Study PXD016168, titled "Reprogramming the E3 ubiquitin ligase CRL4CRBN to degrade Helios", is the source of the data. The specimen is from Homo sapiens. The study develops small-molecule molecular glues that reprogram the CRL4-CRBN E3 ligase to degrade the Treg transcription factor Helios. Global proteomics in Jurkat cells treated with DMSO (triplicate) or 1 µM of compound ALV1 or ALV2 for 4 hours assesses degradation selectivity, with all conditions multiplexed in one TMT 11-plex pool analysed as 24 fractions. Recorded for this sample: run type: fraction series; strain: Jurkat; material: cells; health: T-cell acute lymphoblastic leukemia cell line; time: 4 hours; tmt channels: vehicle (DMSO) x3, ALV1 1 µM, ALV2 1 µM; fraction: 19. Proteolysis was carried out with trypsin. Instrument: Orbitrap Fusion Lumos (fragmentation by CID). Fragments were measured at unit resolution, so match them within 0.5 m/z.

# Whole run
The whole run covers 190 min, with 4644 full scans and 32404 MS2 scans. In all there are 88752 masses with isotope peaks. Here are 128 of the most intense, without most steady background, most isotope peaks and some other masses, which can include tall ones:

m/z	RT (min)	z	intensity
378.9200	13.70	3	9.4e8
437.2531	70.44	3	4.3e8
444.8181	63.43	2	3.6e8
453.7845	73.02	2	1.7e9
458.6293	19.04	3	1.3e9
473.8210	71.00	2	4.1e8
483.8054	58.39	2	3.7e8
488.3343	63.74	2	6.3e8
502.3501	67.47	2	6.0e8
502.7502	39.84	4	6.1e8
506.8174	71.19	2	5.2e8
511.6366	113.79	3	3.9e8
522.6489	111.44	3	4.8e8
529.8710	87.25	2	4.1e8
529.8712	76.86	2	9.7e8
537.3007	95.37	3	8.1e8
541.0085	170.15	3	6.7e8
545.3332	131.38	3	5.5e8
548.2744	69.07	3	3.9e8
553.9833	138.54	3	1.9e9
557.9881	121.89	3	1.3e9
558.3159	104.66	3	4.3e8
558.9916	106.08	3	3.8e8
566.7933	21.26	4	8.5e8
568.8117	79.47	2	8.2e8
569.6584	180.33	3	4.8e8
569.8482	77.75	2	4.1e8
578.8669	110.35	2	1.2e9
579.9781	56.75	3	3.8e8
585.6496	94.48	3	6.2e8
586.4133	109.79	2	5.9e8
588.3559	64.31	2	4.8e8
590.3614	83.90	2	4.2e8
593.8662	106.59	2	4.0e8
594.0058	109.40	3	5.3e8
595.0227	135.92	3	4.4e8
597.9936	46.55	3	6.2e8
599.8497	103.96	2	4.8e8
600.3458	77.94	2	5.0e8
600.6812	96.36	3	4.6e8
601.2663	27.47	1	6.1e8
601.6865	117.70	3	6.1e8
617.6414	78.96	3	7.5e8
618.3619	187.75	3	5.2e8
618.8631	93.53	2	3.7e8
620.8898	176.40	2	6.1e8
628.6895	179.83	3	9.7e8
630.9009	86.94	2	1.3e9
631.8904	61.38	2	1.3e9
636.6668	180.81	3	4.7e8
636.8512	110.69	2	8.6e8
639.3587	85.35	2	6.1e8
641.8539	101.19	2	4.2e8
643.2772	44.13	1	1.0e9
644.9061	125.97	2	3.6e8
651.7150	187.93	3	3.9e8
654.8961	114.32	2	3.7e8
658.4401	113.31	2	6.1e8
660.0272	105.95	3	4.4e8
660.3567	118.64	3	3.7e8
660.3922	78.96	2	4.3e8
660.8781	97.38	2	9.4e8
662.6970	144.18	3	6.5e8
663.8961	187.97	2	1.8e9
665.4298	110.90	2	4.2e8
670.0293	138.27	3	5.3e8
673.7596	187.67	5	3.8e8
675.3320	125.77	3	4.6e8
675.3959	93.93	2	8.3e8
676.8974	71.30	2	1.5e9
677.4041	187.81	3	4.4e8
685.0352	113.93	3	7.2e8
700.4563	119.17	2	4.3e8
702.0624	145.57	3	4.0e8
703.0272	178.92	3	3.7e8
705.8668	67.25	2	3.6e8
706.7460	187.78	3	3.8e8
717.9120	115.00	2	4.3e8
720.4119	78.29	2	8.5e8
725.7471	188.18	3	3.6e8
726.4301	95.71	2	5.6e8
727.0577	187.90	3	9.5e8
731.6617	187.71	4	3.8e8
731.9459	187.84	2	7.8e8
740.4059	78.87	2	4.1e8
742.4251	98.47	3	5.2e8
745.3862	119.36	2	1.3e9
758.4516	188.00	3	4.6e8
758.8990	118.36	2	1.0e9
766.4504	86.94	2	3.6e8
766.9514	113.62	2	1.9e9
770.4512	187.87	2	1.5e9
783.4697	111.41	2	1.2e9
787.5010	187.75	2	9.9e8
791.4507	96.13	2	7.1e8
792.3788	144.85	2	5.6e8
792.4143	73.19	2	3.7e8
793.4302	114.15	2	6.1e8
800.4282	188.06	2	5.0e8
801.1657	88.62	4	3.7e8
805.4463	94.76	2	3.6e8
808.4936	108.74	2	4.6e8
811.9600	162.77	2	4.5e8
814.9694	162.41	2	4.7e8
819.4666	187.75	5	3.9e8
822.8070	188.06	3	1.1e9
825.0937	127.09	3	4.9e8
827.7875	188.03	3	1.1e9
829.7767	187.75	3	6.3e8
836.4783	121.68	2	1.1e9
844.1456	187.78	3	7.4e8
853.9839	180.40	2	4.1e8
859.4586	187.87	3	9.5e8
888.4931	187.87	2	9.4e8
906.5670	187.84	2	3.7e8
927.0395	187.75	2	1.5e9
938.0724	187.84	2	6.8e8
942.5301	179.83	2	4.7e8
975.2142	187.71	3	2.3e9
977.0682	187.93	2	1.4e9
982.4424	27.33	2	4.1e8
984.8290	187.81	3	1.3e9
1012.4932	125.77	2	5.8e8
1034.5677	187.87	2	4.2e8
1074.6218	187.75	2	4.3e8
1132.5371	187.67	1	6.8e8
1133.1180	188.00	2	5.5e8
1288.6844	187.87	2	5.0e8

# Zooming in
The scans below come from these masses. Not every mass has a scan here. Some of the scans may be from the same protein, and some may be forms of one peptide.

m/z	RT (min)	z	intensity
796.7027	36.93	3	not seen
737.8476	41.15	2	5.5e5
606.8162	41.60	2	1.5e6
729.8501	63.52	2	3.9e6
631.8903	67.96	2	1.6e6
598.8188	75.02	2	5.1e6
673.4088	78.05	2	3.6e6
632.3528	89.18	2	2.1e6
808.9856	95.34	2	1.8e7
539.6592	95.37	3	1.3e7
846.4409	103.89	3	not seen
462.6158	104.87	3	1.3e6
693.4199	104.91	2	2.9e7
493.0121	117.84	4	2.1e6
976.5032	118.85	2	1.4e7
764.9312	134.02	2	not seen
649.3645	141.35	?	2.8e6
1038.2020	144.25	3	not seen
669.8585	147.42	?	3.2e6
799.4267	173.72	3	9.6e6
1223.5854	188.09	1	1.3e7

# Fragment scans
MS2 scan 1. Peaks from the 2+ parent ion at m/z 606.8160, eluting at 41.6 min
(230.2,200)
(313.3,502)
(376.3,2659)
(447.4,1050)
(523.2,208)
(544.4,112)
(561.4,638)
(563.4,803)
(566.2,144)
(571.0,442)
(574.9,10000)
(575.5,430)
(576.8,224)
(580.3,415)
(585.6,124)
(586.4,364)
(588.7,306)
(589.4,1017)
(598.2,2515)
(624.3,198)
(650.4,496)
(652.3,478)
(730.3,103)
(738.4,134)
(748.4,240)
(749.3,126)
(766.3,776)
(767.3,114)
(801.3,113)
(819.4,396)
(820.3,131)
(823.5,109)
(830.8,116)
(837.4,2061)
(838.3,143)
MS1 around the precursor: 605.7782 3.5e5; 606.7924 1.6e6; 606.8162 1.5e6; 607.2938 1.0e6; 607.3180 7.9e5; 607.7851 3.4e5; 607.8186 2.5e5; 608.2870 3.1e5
Leading candidate: (+229.16)-AFDM(+15.99)ISQR - probable, 90%
Source protein: PDZ domain-containing protein GIPC1 (GIPC1, O14908)
Marked peaks:
y5	650.4
b3	563.4
y6-NH3	748.4
precursor-H2O(2+)	598.2
y6-NH3+i	749.3

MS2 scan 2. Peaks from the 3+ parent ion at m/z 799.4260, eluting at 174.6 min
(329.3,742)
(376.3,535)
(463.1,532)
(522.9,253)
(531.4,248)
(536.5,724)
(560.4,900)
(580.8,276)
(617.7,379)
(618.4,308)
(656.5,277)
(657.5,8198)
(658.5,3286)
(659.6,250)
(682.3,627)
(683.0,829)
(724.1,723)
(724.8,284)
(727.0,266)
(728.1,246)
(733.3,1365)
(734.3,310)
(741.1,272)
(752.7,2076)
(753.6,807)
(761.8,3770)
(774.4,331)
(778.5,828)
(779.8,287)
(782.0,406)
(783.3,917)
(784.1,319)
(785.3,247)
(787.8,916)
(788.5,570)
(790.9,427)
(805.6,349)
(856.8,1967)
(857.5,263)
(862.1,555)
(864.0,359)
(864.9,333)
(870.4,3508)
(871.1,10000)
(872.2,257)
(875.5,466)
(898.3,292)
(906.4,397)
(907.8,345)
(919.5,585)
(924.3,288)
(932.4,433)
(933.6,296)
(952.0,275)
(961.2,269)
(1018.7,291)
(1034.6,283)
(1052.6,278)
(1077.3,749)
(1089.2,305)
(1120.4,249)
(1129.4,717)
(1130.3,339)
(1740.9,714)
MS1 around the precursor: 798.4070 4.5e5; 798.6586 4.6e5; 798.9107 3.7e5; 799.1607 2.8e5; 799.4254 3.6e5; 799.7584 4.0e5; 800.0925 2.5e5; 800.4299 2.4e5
Leading candidate: (+229.16)-EDLLSHFYETGAFPPSK(+229.16) - secure, 98%
Source protein: Acyl-CoA:lysophosphatidylglycerol acyltransferase 1 (LPGAT1, Q92604)
Marked peaks:
y1	376.3
y3	560.4
y4	657.5
y4(2+)	329.3
y6	875.5
y7	932.4
y12(2+)	805.6
b7(2+)	536.5
b10(2+)	733.3
b11(2+)	761.8
b13(2+)	870.4
y6-H2O	857.5
b11-H2O(2+)	752.7
b12-H2O(2+) or b5	787.8
y4+i	658.5
y7+i	933.6

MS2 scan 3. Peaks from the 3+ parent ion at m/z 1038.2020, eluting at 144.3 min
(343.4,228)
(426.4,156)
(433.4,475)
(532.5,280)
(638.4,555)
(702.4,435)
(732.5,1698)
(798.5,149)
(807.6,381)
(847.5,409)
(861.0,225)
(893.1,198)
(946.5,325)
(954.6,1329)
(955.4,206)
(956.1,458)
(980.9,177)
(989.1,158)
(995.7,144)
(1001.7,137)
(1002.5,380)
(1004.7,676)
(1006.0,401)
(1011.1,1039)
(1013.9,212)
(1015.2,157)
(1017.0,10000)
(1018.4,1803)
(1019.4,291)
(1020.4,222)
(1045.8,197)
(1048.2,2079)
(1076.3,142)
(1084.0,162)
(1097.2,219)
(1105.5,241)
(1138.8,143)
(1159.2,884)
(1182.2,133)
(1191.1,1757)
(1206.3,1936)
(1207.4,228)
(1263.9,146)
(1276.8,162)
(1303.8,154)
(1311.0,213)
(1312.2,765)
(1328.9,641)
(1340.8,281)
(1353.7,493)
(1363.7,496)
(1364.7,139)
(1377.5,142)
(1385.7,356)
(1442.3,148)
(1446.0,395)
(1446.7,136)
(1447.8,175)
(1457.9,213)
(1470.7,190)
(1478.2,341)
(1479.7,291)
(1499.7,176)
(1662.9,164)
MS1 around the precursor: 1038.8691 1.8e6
Leading candidate: (+229.16)-IM(+15.99)PDSNDSPPAEREPGEVVDSLVGK(+229.16) - secure, 99%
Source protein: Spindlin-1 (SPIN1, Q9Y657)
Marked peaks:
y2	433.4
y3	532.5
y5	732.5
y6	847.5
y7	946.5
y11	1328.9
y12	1457.9
y13(2+)	807.6
y16(2+)	956.1
y17(2+)	1004.7
y18(2+)	1048.2
y21(2+)	1206.3
y23(2+)	1312.2
y24(2+)	1385.7
b1	343.4
b4	702.4
b7	1018.4
b8	1105.5
b12	1499.7
b20(2+)	1191.1
b23(2+)	1340.8
b11-NH3	1353.7
b7+i	1019.4

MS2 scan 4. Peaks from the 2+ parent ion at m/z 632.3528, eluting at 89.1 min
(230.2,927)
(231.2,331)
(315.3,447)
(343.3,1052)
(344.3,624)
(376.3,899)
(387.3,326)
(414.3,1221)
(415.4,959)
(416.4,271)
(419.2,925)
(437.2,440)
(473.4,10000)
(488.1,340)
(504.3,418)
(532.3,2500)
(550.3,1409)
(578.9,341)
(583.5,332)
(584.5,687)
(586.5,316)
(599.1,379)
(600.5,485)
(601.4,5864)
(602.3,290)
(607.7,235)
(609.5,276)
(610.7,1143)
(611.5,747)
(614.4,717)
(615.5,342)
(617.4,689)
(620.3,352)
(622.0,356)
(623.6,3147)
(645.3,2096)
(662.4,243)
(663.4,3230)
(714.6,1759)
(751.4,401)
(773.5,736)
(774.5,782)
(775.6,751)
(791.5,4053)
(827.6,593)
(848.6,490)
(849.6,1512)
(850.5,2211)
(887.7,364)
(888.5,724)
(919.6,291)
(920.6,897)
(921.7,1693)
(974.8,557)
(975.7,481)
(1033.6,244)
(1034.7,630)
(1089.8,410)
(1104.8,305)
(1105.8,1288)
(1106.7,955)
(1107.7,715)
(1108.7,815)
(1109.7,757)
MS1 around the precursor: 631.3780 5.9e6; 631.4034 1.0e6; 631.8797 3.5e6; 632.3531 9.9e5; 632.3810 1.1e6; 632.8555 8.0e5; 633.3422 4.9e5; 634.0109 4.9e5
Leading candidate: EC(+57.02)FLIQPK(+229.16) - secure, 99%
Source protein: Protein CMSS1 (CMSS1, Q9BQ75)
Marked peaks:
y1	376.3
y2	473.4
y3	601.4
y4	714.6
y5	827.6
y5(2+)	414.3
y6	974.8
b3	437.2
b4	550.3
b5	663.4
b6	791.5
b7	888.5
y3-H2O	583.5
y3-NH3	584.5
b3-H2O	419.2
b4-H2O	532.3
b5-H2O	645.3
b6-H2O	773.5
precursor-H2O(2+)	623.6
y3+i	602.3

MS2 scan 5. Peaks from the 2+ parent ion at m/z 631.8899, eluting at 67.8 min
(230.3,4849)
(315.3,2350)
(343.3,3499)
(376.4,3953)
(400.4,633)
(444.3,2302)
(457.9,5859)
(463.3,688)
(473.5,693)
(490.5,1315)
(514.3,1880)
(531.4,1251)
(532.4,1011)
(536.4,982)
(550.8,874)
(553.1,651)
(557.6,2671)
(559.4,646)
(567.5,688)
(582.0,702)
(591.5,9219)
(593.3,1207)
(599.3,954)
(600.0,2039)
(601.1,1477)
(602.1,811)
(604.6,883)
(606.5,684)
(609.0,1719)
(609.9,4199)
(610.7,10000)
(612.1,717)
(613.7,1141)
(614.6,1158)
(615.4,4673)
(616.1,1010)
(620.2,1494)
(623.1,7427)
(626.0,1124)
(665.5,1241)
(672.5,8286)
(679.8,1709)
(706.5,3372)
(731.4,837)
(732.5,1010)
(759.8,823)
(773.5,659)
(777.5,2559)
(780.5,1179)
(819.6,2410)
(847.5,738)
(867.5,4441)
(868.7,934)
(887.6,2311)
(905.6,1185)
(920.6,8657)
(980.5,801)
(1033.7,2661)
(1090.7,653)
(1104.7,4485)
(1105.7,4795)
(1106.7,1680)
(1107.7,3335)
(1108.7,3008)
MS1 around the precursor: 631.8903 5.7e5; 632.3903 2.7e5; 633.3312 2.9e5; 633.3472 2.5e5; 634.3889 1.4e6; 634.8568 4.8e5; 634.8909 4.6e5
Leading candidate: (+229.16)-ITIDTNK(+229.16) - secure, 99%
Source protein: Protein PTHB1 (BBS9, Q3SYG4)
Marked peaks:
y1	376.4
y2	490.5
y3	591.5
y4	706.5
y5	819.6
y6	920.6
b1	343.3
b2	444.3
b3	557.6
b4	672.5
b5	773.5
b6	887.6
y2-NH3	473.5
a1	315.3
precursor-H2O(2+)	623.1

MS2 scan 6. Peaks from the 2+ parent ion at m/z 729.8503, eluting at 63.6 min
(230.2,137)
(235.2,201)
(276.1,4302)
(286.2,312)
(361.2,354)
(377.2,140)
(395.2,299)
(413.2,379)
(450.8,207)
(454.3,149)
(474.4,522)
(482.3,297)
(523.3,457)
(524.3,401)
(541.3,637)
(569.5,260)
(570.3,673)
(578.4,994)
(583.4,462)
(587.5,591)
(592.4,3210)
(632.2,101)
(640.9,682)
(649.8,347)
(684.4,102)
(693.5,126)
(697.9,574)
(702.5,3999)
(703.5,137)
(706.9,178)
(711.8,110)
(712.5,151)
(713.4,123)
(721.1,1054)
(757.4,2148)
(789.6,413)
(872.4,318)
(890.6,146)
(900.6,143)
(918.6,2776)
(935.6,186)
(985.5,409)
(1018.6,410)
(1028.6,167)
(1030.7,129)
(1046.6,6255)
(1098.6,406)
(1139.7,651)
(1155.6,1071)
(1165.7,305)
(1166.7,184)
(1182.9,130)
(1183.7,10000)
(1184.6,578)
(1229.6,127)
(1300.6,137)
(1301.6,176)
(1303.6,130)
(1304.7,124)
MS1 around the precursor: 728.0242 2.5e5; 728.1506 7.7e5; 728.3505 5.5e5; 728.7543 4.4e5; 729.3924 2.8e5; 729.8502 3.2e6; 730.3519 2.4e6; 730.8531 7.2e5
Leading candidate: (+229.16)-MLLDSEQHPC(+57.02) - secure, 99%
Source protein: Pyrroline-5-carboxylate reductase 2 (PYCR2, Q96C36)
Marked peaks:
y2	276.1
y3	413.2
y4	541.3
y6	757.4
y7	872.4
y8	985.5
y9	1098.6
b1	361.2
b2	474.4
b3	587.5
b4	702.5
b5	789.6
b6	918.6
b7	1046.6
b8	1183.7
b8(2+)	592.4
b9(2+)	640.9
y3-H2O	395.2
y4-H2O	523.3
b3-H2O	569.5
b6-H2O	900.6
b7-H2O	1028.6
b8-H2O	1165.7
a7	1018.6
a8	1155.6
precursor-H2O(2+)	721.1
b4+i	703.5
b8+i	1184.6

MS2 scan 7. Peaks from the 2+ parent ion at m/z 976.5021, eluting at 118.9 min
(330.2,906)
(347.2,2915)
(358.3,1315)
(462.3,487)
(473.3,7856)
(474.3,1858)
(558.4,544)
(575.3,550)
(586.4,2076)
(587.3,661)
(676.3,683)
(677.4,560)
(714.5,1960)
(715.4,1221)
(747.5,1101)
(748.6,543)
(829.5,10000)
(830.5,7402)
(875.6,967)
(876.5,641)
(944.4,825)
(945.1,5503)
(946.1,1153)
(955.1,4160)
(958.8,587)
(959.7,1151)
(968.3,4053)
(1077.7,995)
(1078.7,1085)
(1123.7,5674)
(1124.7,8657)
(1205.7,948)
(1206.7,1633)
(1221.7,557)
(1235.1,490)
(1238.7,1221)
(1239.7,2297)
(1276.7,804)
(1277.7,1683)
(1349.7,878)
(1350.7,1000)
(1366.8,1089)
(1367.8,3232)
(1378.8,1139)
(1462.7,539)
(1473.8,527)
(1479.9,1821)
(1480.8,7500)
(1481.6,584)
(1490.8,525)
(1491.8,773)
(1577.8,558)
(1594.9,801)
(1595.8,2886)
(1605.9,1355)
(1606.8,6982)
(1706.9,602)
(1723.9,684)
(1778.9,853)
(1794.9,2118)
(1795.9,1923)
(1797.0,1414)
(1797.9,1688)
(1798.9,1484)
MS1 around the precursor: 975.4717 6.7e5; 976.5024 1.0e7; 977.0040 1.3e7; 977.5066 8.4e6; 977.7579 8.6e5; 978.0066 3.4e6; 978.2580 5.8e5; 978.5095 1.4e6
Leading candidate: (+229.16)-QDIQDFTQATLDTAR - secure, 99%
Source protein: Capping protein, Arp2/3 and myosin-I linker protein 2 (CARMIL2, Q6F5E8)
Marked peaks:
y3	347.2
y4	462.3
y5	575.3
y6	676.3
y7	747.5
y8	875.6
y10	1123.7
y11	1238.7
y12	1366.8
y13	1479.9
y14	1594.9
b1	358.3
b2	473.3
b3	586.4
b4	714.5
b5	829.5
b7	1077.7
b8	1205.7
b9	1276.7
b11	1490.8
b12	1605.9
b13	1706.9
y11-NH3	1221.7
b11-NH3	1473.8
y3-NH3 or a1	330.2
y12-NH3 or a10	1349.7
b2+i	474.3
b3+i	587.3
y7+i	748.6
y8+i	876.5

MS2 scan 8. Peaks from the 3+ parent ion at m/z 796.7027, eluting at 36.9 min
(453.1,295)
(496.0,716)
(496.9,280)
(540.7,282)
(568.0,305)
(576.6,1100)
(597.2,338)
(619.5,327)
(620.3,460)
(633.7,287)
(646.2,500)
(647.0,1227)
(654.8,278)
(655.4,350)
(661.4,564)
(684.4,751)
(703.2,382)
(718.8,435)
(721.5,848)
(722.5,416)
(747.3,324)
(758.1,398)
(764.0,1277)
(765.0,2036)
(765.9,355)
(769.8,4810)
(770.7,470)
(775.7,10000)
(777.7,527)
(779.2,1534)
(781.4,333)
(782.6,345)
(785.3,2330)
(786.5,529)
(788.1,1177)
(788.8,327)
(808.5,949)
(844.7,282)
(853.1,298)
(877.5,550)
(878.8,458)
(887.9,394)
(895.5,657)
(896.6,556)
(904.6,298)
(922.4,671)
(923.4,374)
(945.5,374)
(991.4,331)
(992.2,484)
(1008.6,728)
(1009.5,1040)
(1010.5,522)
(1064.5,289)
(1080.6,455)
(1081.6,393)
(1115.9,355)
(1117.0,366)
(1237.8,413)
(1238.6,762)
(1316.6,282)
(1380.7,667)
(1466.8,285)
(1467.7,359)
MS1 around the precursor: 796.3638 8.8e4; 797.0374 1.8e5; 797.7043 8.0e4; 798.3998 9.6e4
Leading candidate: (+229.16)-ENSTFSINDAASHTSTM(+15.99)SSR - secure, 99%
Source protein: Signal-induced proliferation-associated 1-like protein 1 (SIPA1L1, O43166)
Marked peaks:
y5	597.2
y6	684.4
y7	785.3
y8	922.4
y9	1009.5
y10	1080.6
y10(2+)	540.7
y11(2+)	576.6
y13	1380.7
y14(2+)	747.3
b4	661.4
b5	808.5
b6	895.5
b7	1008.6
b9	1237.8
b12	1466.8
b14(2+)	853.1
b6-H2O	877.5
y8+i	923.4
y9+i	1010.5
y10+i	1081.6

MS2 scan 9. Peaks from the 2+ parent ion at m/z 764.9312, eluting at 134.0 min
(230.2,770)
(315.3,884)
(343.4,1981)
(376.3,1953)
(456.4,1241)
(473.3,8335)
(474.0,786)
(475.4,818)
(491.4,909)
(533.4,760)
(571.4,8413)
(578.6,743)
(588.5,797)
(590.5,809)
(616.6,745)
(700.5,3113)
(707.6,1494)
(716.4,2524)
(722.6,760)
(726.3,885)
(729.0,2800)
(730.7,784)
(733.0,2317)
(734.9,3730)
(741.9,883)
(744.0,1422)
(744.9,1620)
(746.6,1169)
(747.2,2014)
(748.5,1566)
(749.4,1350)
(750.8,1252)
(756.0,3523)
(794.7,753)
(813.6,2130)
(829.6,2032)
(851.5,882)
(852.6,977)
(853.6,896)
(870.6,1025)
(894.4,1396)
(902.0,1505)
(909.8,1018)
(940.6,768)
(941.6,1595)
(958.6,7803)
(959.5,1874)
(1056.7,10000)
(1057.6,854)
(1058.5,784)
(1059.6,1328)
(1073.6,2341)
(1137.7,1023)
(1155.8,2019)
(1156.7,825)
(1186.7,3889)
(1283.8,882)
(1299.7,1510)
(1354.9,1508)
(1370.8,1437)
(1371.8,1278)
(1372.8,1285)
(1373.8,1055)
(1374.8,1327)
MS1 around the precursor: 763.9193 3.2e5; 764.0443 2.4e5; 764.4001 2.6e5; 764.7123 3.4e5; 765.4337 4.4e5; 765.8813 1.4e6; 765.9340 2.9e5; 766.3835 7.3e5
Leading candidate: (+229.16)-ILDEIGADVQAR - secure, 99%
Source protein: Pyrroline-5-carboxylate reductase 2 (PYCR2, Q96C36)
Marked peaks:
y4	473.3
y5	588.5
y7	716.4
y8	829.6
y9	958.6
y10	1073.6
y11	1186.7
b1	343.4
b2	456.4
b3	571.4
b4	700.5
b5	813.6
b6	870.6
b7	941.6
b8	1056.7
b9	1155.8
b10	1283.8
b11	1354.9
y9-H2O	940.6
b6-H2O	852.6
b9-H2O	1137.7
a1	315.3
precursor-H2O(2+)	756.0
y9+i	959.5
b8+i	1057.6
b9+i	1156.7

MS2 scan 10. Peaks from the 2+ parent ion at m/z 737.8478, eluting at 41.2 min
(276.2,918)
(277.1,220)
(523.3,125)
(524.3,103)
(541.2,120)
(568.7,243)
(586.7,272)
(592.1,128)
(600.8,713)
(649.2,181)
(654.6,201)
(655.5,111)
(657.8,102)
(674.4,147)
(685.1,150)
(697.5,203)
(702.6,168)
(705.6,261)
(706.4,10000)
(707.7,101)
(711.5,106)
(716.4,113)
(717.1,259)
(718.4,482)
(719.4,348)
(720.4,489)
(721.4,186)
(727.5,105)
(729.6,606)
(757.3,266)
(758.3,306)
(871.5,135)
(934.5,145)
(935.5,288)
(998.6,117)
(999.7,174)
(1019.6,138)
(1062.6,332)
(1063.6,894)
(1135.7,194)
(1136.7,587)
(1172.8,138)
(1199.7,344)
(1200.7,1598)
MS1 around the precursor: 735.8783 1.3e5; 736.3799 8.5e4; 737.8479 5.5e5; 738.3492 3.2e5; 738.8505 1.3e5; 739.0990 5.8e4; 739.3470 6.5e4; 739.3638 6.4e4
Against scan 6, the neutral mass is about 16.00 Da heavier. Shared peaks include that scan's y2, y4 and y6. Shifted by that mass: scan 6's b4 to 718.4, b6 to 934.5, b7 to 1062.6, b8 to 1199.7.
Leading candidate: (+229.16)-M(+15.99)LLDSEQHPC(+57.02) - favoured, 65%
Source protein: Pyrroline-5-carboxylate reductase 2 (PYCR2, Q96C36), if the peptide is right
Marked peaks:
y2	276.2
y4	541.2
y6	757.3
b4	718.4
b6	934.5
b7	1062.6
b8	1199.7

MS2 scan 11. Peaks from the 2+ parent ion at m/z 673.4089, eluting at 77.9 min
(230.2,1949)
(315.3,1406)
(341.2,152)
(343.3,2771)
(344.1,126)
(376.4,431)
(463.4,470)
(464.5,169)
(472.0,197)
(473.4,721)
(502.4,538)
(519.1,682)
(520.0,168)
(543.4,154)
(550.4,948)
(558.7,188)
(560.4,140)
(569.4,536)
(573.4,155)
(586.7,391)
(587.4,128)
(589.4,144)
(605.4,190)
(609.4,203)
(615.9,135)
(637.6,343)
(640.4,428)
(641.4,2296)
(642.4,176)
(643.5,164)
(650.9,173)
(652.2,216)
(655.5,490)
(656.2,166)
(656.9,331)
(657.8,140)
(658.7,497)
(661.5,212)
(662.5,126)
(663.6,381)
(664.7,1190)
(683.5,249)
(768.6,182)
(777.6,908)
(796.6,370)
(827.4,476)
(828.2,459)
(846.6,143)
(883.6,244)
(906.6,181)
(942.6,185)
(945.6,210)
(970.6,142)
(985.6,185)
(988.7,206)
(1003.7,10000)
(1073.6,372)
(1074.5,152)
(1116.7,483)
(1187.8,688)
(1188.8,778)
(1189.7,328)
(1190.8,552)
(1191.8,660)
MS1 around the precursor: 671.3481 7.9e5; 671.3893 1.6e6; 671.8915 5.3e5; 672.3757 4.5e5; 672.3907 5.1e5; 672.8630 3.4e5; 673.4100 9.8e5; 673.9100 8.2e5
Leading candidate: (+229.16)-LPENLSSK(+229.16) - secure, 99%
Source protein: N-acetylglucosamine-1-phosphotransferase subunits alpha/beta (GNPTAB, Q3T906)
Marked peaks:
y1	376.4
y2	463.4
y3	550.4
y4	663.6
y5	777.6
y7	1003.7
y7(2+)	502.4
b1	343.3
b3	569.4
b4	683.5
b5	796.6
b6	883.6
b7	970.6
a1	315.3
a4	655.5
precursor-H2O(2+)	664.7
y2+i	464.5

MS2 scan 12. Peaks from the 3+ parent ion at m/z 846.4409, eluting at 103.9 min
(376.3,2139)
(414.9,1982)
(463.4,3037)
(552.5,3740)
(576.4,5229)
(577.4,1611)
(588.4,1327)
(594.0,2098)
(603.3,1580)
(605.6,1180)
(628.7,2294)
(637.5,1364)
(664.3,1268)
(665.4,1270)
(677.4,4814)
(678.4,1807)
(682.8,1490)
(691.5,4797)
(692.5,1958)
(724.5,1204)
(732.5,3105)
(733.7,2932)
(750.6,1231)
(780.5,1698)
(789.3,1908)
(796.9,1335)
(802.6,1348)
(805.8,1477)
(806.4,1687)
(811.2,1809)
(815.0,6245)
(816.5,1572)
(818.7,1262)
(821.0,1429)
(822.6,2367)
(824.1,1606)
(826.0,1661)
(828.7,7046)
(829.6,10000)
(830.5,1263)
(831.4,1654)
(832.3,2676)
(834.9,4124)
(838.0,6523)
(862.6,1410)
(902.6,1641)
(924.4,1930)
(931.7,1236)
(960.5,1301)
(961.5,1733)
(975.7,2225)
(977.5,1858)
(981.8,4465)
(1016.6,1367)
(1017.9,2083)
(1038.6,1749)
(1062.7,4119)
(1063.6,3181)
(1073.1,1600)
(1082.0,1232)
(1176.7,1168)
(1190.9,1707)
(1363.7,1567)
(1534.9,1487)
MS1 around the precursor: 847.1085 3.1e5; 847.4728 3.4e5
Leading candidate: (+229.16)-SVC(+57.02)TPQNSTSALSFHDLSK(+229.16) - secure, 99%
Source protein: Bridge-like lipid transfer protein family member 1 (BLTP1, Q2LD37)
Marked peaks:
y1	376.3
y2	463.4
y4	691.5
y5	828.7
y5(2+)	414.9
y6	975.7
y7	1062.7
y8(2+)	588.4
y13(2+)	818.7
b4	677.4
b6	902.6
b7	1016.6
b8(2+)	552.5
b9-H2O(2+)	594.0
b10-H2O(2+)	637.5
b3 or y3	576.4
y16(2+) or b16(2+)	981.8
b4+i	678.4
y4+i	692.5
y7+i	1063.6

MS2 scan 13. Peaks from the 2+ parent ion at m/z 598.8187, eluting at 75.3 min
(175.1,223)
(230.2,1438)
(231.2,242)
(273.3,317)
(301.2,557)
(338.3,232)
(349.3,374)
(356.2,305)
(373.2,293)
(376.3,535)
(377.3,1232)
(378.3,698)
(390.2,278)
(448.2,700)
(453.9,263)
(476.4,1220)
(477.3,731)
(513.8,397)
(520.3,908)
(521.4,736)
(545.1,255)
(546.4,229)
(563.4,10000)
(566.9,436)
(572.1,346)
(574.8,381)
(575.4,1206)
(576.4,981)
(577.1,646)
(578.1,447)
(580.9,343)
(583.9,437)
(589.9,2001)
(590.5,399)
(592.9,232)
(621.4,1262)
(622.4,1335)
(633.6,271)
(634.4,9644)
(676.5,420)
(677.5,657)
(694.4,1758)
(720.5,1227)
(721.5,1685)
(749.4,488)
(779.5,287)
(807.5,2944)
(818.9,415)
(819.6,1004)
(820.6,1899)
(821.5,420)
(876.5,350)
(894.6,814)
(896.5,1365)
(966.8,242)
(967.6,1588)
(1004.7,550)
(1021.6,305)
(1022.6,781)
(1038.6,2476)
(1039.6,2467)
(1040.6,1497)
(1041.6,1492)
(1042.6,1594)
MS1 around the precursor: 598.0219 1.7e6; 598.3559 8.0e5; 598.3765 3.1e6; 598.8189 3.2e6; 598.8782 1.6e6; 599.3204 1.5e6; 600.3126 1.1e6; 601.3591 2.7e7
Leading candidate: (+229.16)-AFDMISQR - secure, 99%
Source protein: PDZ domain-containing protein GIPC1 (GIPC1, O14908)
Marked peaks:
y1	175.1
y3	390.2
y5	634.4
y6	749.4
y7	896.5
b1	301.2
b3	563.4
b4	694.4
b5	807.5
b6	894.6
b7	1022.6
b4-H2O	676.5
b6-H2O	876.5
b7-H2O	1004.7
a1	273.3
precursor-H2O(2+)	589.9

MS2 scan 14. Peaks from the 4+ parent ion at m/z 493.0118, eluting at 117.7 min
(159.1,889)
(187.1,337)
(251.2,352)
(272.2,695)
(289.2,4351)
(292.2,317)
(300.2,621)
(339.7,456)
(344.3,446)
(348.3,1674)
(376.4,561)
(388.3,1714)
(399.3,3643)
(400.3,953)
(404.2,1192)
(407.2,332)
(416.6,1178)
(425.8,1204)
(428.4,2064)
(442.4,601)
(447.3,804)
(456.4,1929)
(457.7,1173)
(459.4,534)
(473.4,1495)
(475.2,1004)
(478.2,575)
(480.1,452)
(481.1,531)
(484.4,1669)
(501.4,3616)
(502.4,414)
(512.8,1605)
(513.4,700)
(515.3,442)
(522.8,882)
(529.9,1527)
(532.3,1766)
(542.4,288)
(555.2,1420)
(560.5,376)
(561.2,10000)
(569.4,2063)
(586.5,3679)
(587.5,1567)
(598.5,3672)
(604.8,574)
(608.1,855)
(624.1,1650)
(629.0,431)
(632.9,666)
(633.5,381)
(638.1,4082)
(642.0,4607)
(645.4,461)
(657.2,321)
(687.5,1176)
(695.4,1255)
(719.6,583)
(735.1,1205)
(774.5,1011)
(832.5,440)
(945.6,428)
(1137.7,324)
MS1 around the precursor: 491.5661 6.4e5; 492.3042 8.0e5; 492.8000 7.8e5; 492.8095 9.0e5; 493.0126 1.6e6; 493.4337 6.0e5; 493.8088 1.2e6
Leading candidate: (+229.16)-SALWSHLLHYQDNR - secure, 99%
Source protein: DENN domain-containing protein 5A (DENND5A, Q6IQ26)
Marked peaks:
y2	289.2
y3	404.2
y4	532.3
y5	695.4
y5(2+)	348.3
y7	945.6
y8(2+)	529.9
y9(2+)	598.5
y9(3+)	399.3
y10(2+)	642.0
y10(3+)	428.4
y11(2+)	735.1
b2	388.3
b3	501.4
b4	687.5
b5	774.5
b6(2+)	456.4
b7(2+)	512.8
b8	1137.7
b8(2+)	569.4
b9(2+)	638.1
b9(3+)	425.8
b10(2+)	719.6
b11(3+)	522.8
b12(3+)	561.2
y2-NH3	272.2
y4-NH3	515.3
y10-H2O(2+)	632.9
b8-H2O(2+)	560.5
b9-H2O(2+)	629.0
a3 or y7(2+)	473.4
W immonium	159.1
b3+i	502.4

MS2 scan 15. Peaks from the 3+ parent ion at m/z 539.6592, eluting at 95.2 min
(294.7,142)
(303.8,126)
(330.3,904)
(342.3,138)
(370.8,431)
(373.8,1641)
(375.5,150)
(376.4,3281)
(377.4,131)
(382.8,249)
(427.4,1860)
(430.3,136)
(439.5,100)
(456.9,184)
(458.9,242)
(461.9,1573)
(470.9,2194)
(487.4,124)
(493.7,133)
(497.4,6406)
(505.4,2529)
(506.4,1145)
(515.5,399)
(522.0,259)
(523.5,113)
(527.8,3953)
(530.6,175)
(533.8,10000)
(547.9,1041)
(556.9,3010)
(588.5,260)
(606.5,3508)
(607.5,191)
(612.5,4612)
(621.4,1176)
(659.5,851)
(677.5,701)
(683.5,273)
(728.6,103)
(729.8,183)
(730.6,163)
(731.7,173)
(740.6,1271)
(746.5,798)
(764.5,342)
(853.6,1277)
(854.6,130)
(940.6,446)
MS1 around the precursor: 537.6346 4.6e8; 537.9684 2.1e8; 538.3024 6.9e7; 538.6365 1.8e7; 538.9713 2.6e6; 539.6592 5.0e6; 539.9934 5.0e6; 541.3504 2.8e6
Leading candidate: (+229.16)-TALPAGLSATEK(+229.16) - secure, 99%
Source protein: Coiled-coil domain-containing protein 93 (CCDC93, Q567U6)
Marked peaks:
y1	376.4
y2	505.4
y3	606.5
y4	677.5
y5	764.5
y5(2+)	382.8
b3	515.5
b4	612.5
b5	683.5
b6	740.6
b6(2+)	370.8
b7	853.6
b7(2+)	427.4
b8	940.6
b8(2+)	470.9
b10(2+)	556.9
b11(2+)	621.4
y3-H2O	588.5
y4-H2O	659.5
y5-H2O	746.5
y7-H2O(2+)	458.9
b8-H2O(2+)	461.9
b10-H2O(2+)	547.9
b3-H2O or b9-H2O(2+)	497.4
precursor-H2O(3+)	533.8
y1+i	377.4
y3+i	607.5
b7+i	854.6

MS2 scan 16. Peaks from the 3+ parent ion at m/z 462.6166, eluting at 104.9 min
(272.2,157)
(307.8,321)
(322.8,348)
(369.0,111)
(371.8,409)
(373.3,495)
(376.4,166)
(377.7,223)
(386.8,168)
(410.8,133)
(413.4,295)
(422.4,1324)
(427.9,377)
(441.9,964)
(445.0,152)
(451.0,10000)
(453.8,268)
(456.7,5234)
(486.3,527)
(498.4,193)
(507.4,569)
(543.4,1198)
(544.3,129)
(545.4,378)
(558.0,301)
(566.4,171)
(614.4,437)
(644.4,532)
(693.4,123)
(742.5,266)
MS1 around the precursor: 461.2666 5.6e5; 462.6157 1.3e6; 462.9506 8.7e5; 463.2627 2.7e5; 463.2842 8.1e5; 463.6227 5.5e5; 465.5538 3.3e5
Leading candidate: (+229.16)-LSLAQTGLTPR - secure, 99%
Source protein: Capping protein, Arp2/3 and myosin-I linker protein 2 (CARMIL2, Q6F5E8)
Marked peaks:
y3	373.3
y4	486.3
y6	644.4
y6(2+)	322.8
b4	614.4
b5	742.5
b5(2+)	371.8
b7(2+)	451.0
b8(2+)	507.4
b9(2+)	558.0
b7-H2O(2+)	441.9
y8(2+) or b6(2+)	422.4
y5 or b3	543.4
precursor-H2O(3+)	456.7

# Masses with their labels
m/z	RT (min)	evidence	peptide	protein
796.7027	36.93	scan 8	(+229.16)-ENSTFSINDAASHTSTM(+15.99)SSR	SIPA1L1
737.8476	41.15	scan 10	(+229.16)-M(+15.99)LLDSEQHPC(+57.02) (uncertain)	PYCR2, if the peptide is right
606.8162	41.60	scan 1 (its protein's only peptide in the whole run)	(+229.16)-AFDM(+15.99)ISQR	GIPC1 (rests on one peptide)
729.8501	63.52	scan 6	(+229.16)-MLLDSEQHPC(+57.02)	PYCR2
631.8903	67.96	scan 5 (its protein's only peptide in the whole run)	(+229.16)-ITIDTNK(+229.16)	BBS9 (rests on one peptide)
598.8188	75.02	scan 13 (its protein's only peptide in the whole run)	(+229.16)-AFDMISQR	GIPC1 (rests on one peptide)
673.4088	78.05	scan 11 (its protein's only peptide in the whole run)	(+229.16)-LPENLSSK(+229.16)	GNPTAB (rests on one peptide)
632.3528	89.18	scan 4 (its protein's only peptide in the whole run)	EC(+57.02)FLIQPK(+229.16)	CMSS1 (rests on one peptide)
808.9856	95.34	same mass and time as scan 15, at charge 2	(+229.16)-TALPAGLSATEK(+229.16)	CCDC93
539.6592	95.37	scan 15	(+229.16)-TALPAGLSATEK(+229.16)	CCDC93
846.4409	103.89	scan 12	(+229.16)-SVC(+57.02)TPQNSTSALSFHDLSK(+229.16)	BLTP1
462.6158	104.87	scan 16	(+229.16)-LSLAQTGLTPR	CARMIL2
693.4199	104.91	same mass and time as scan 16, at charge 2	(+229.16)-LSLAQTGLTPR	CARMIL2
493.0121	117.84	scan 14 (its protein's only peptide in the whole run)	(+229.16)-SALWSHLLHYQDNR	DENND5A (rests on one peptide)
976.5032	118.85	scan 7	(+229.16)-QDIQDFTQATLDTAR	CARMIL2
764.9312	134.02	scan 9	(+229.16)-ILDEIGADVQAR	PYCR2
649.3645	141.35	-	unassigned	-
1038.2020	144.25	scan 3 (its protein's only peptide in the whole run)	(+229.16)-IM(+15.99)PDSNDSPPAEREPGEVVDSLVGK(+229.16)	SPIN1 (rests on one peptide)
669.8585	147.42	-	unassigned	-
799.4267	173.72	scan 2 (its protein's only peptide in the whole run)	(+229.16)-EDLLSHFYETGAFPPSK(+229.16)	LPGAT1 (rests on one peptide)
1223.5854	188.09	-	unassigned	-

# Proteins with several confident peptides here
- Scans 6 and 9: 2 peptides of Pyrroline-5-carboxylate reductase 2 (PYCR2, Q96C36). These scans cover residues 78-89 and 216-225 of its 320 residues. Scan 10 may belong here too.
- Scans 7 and 16: 2 peptides of Capping protein, Arp2/3 and myosin-I linker protein 2 (CARMIL2, Q6F5E8). These scans cover residues 309-319 and 806-820 of its 1435 residues.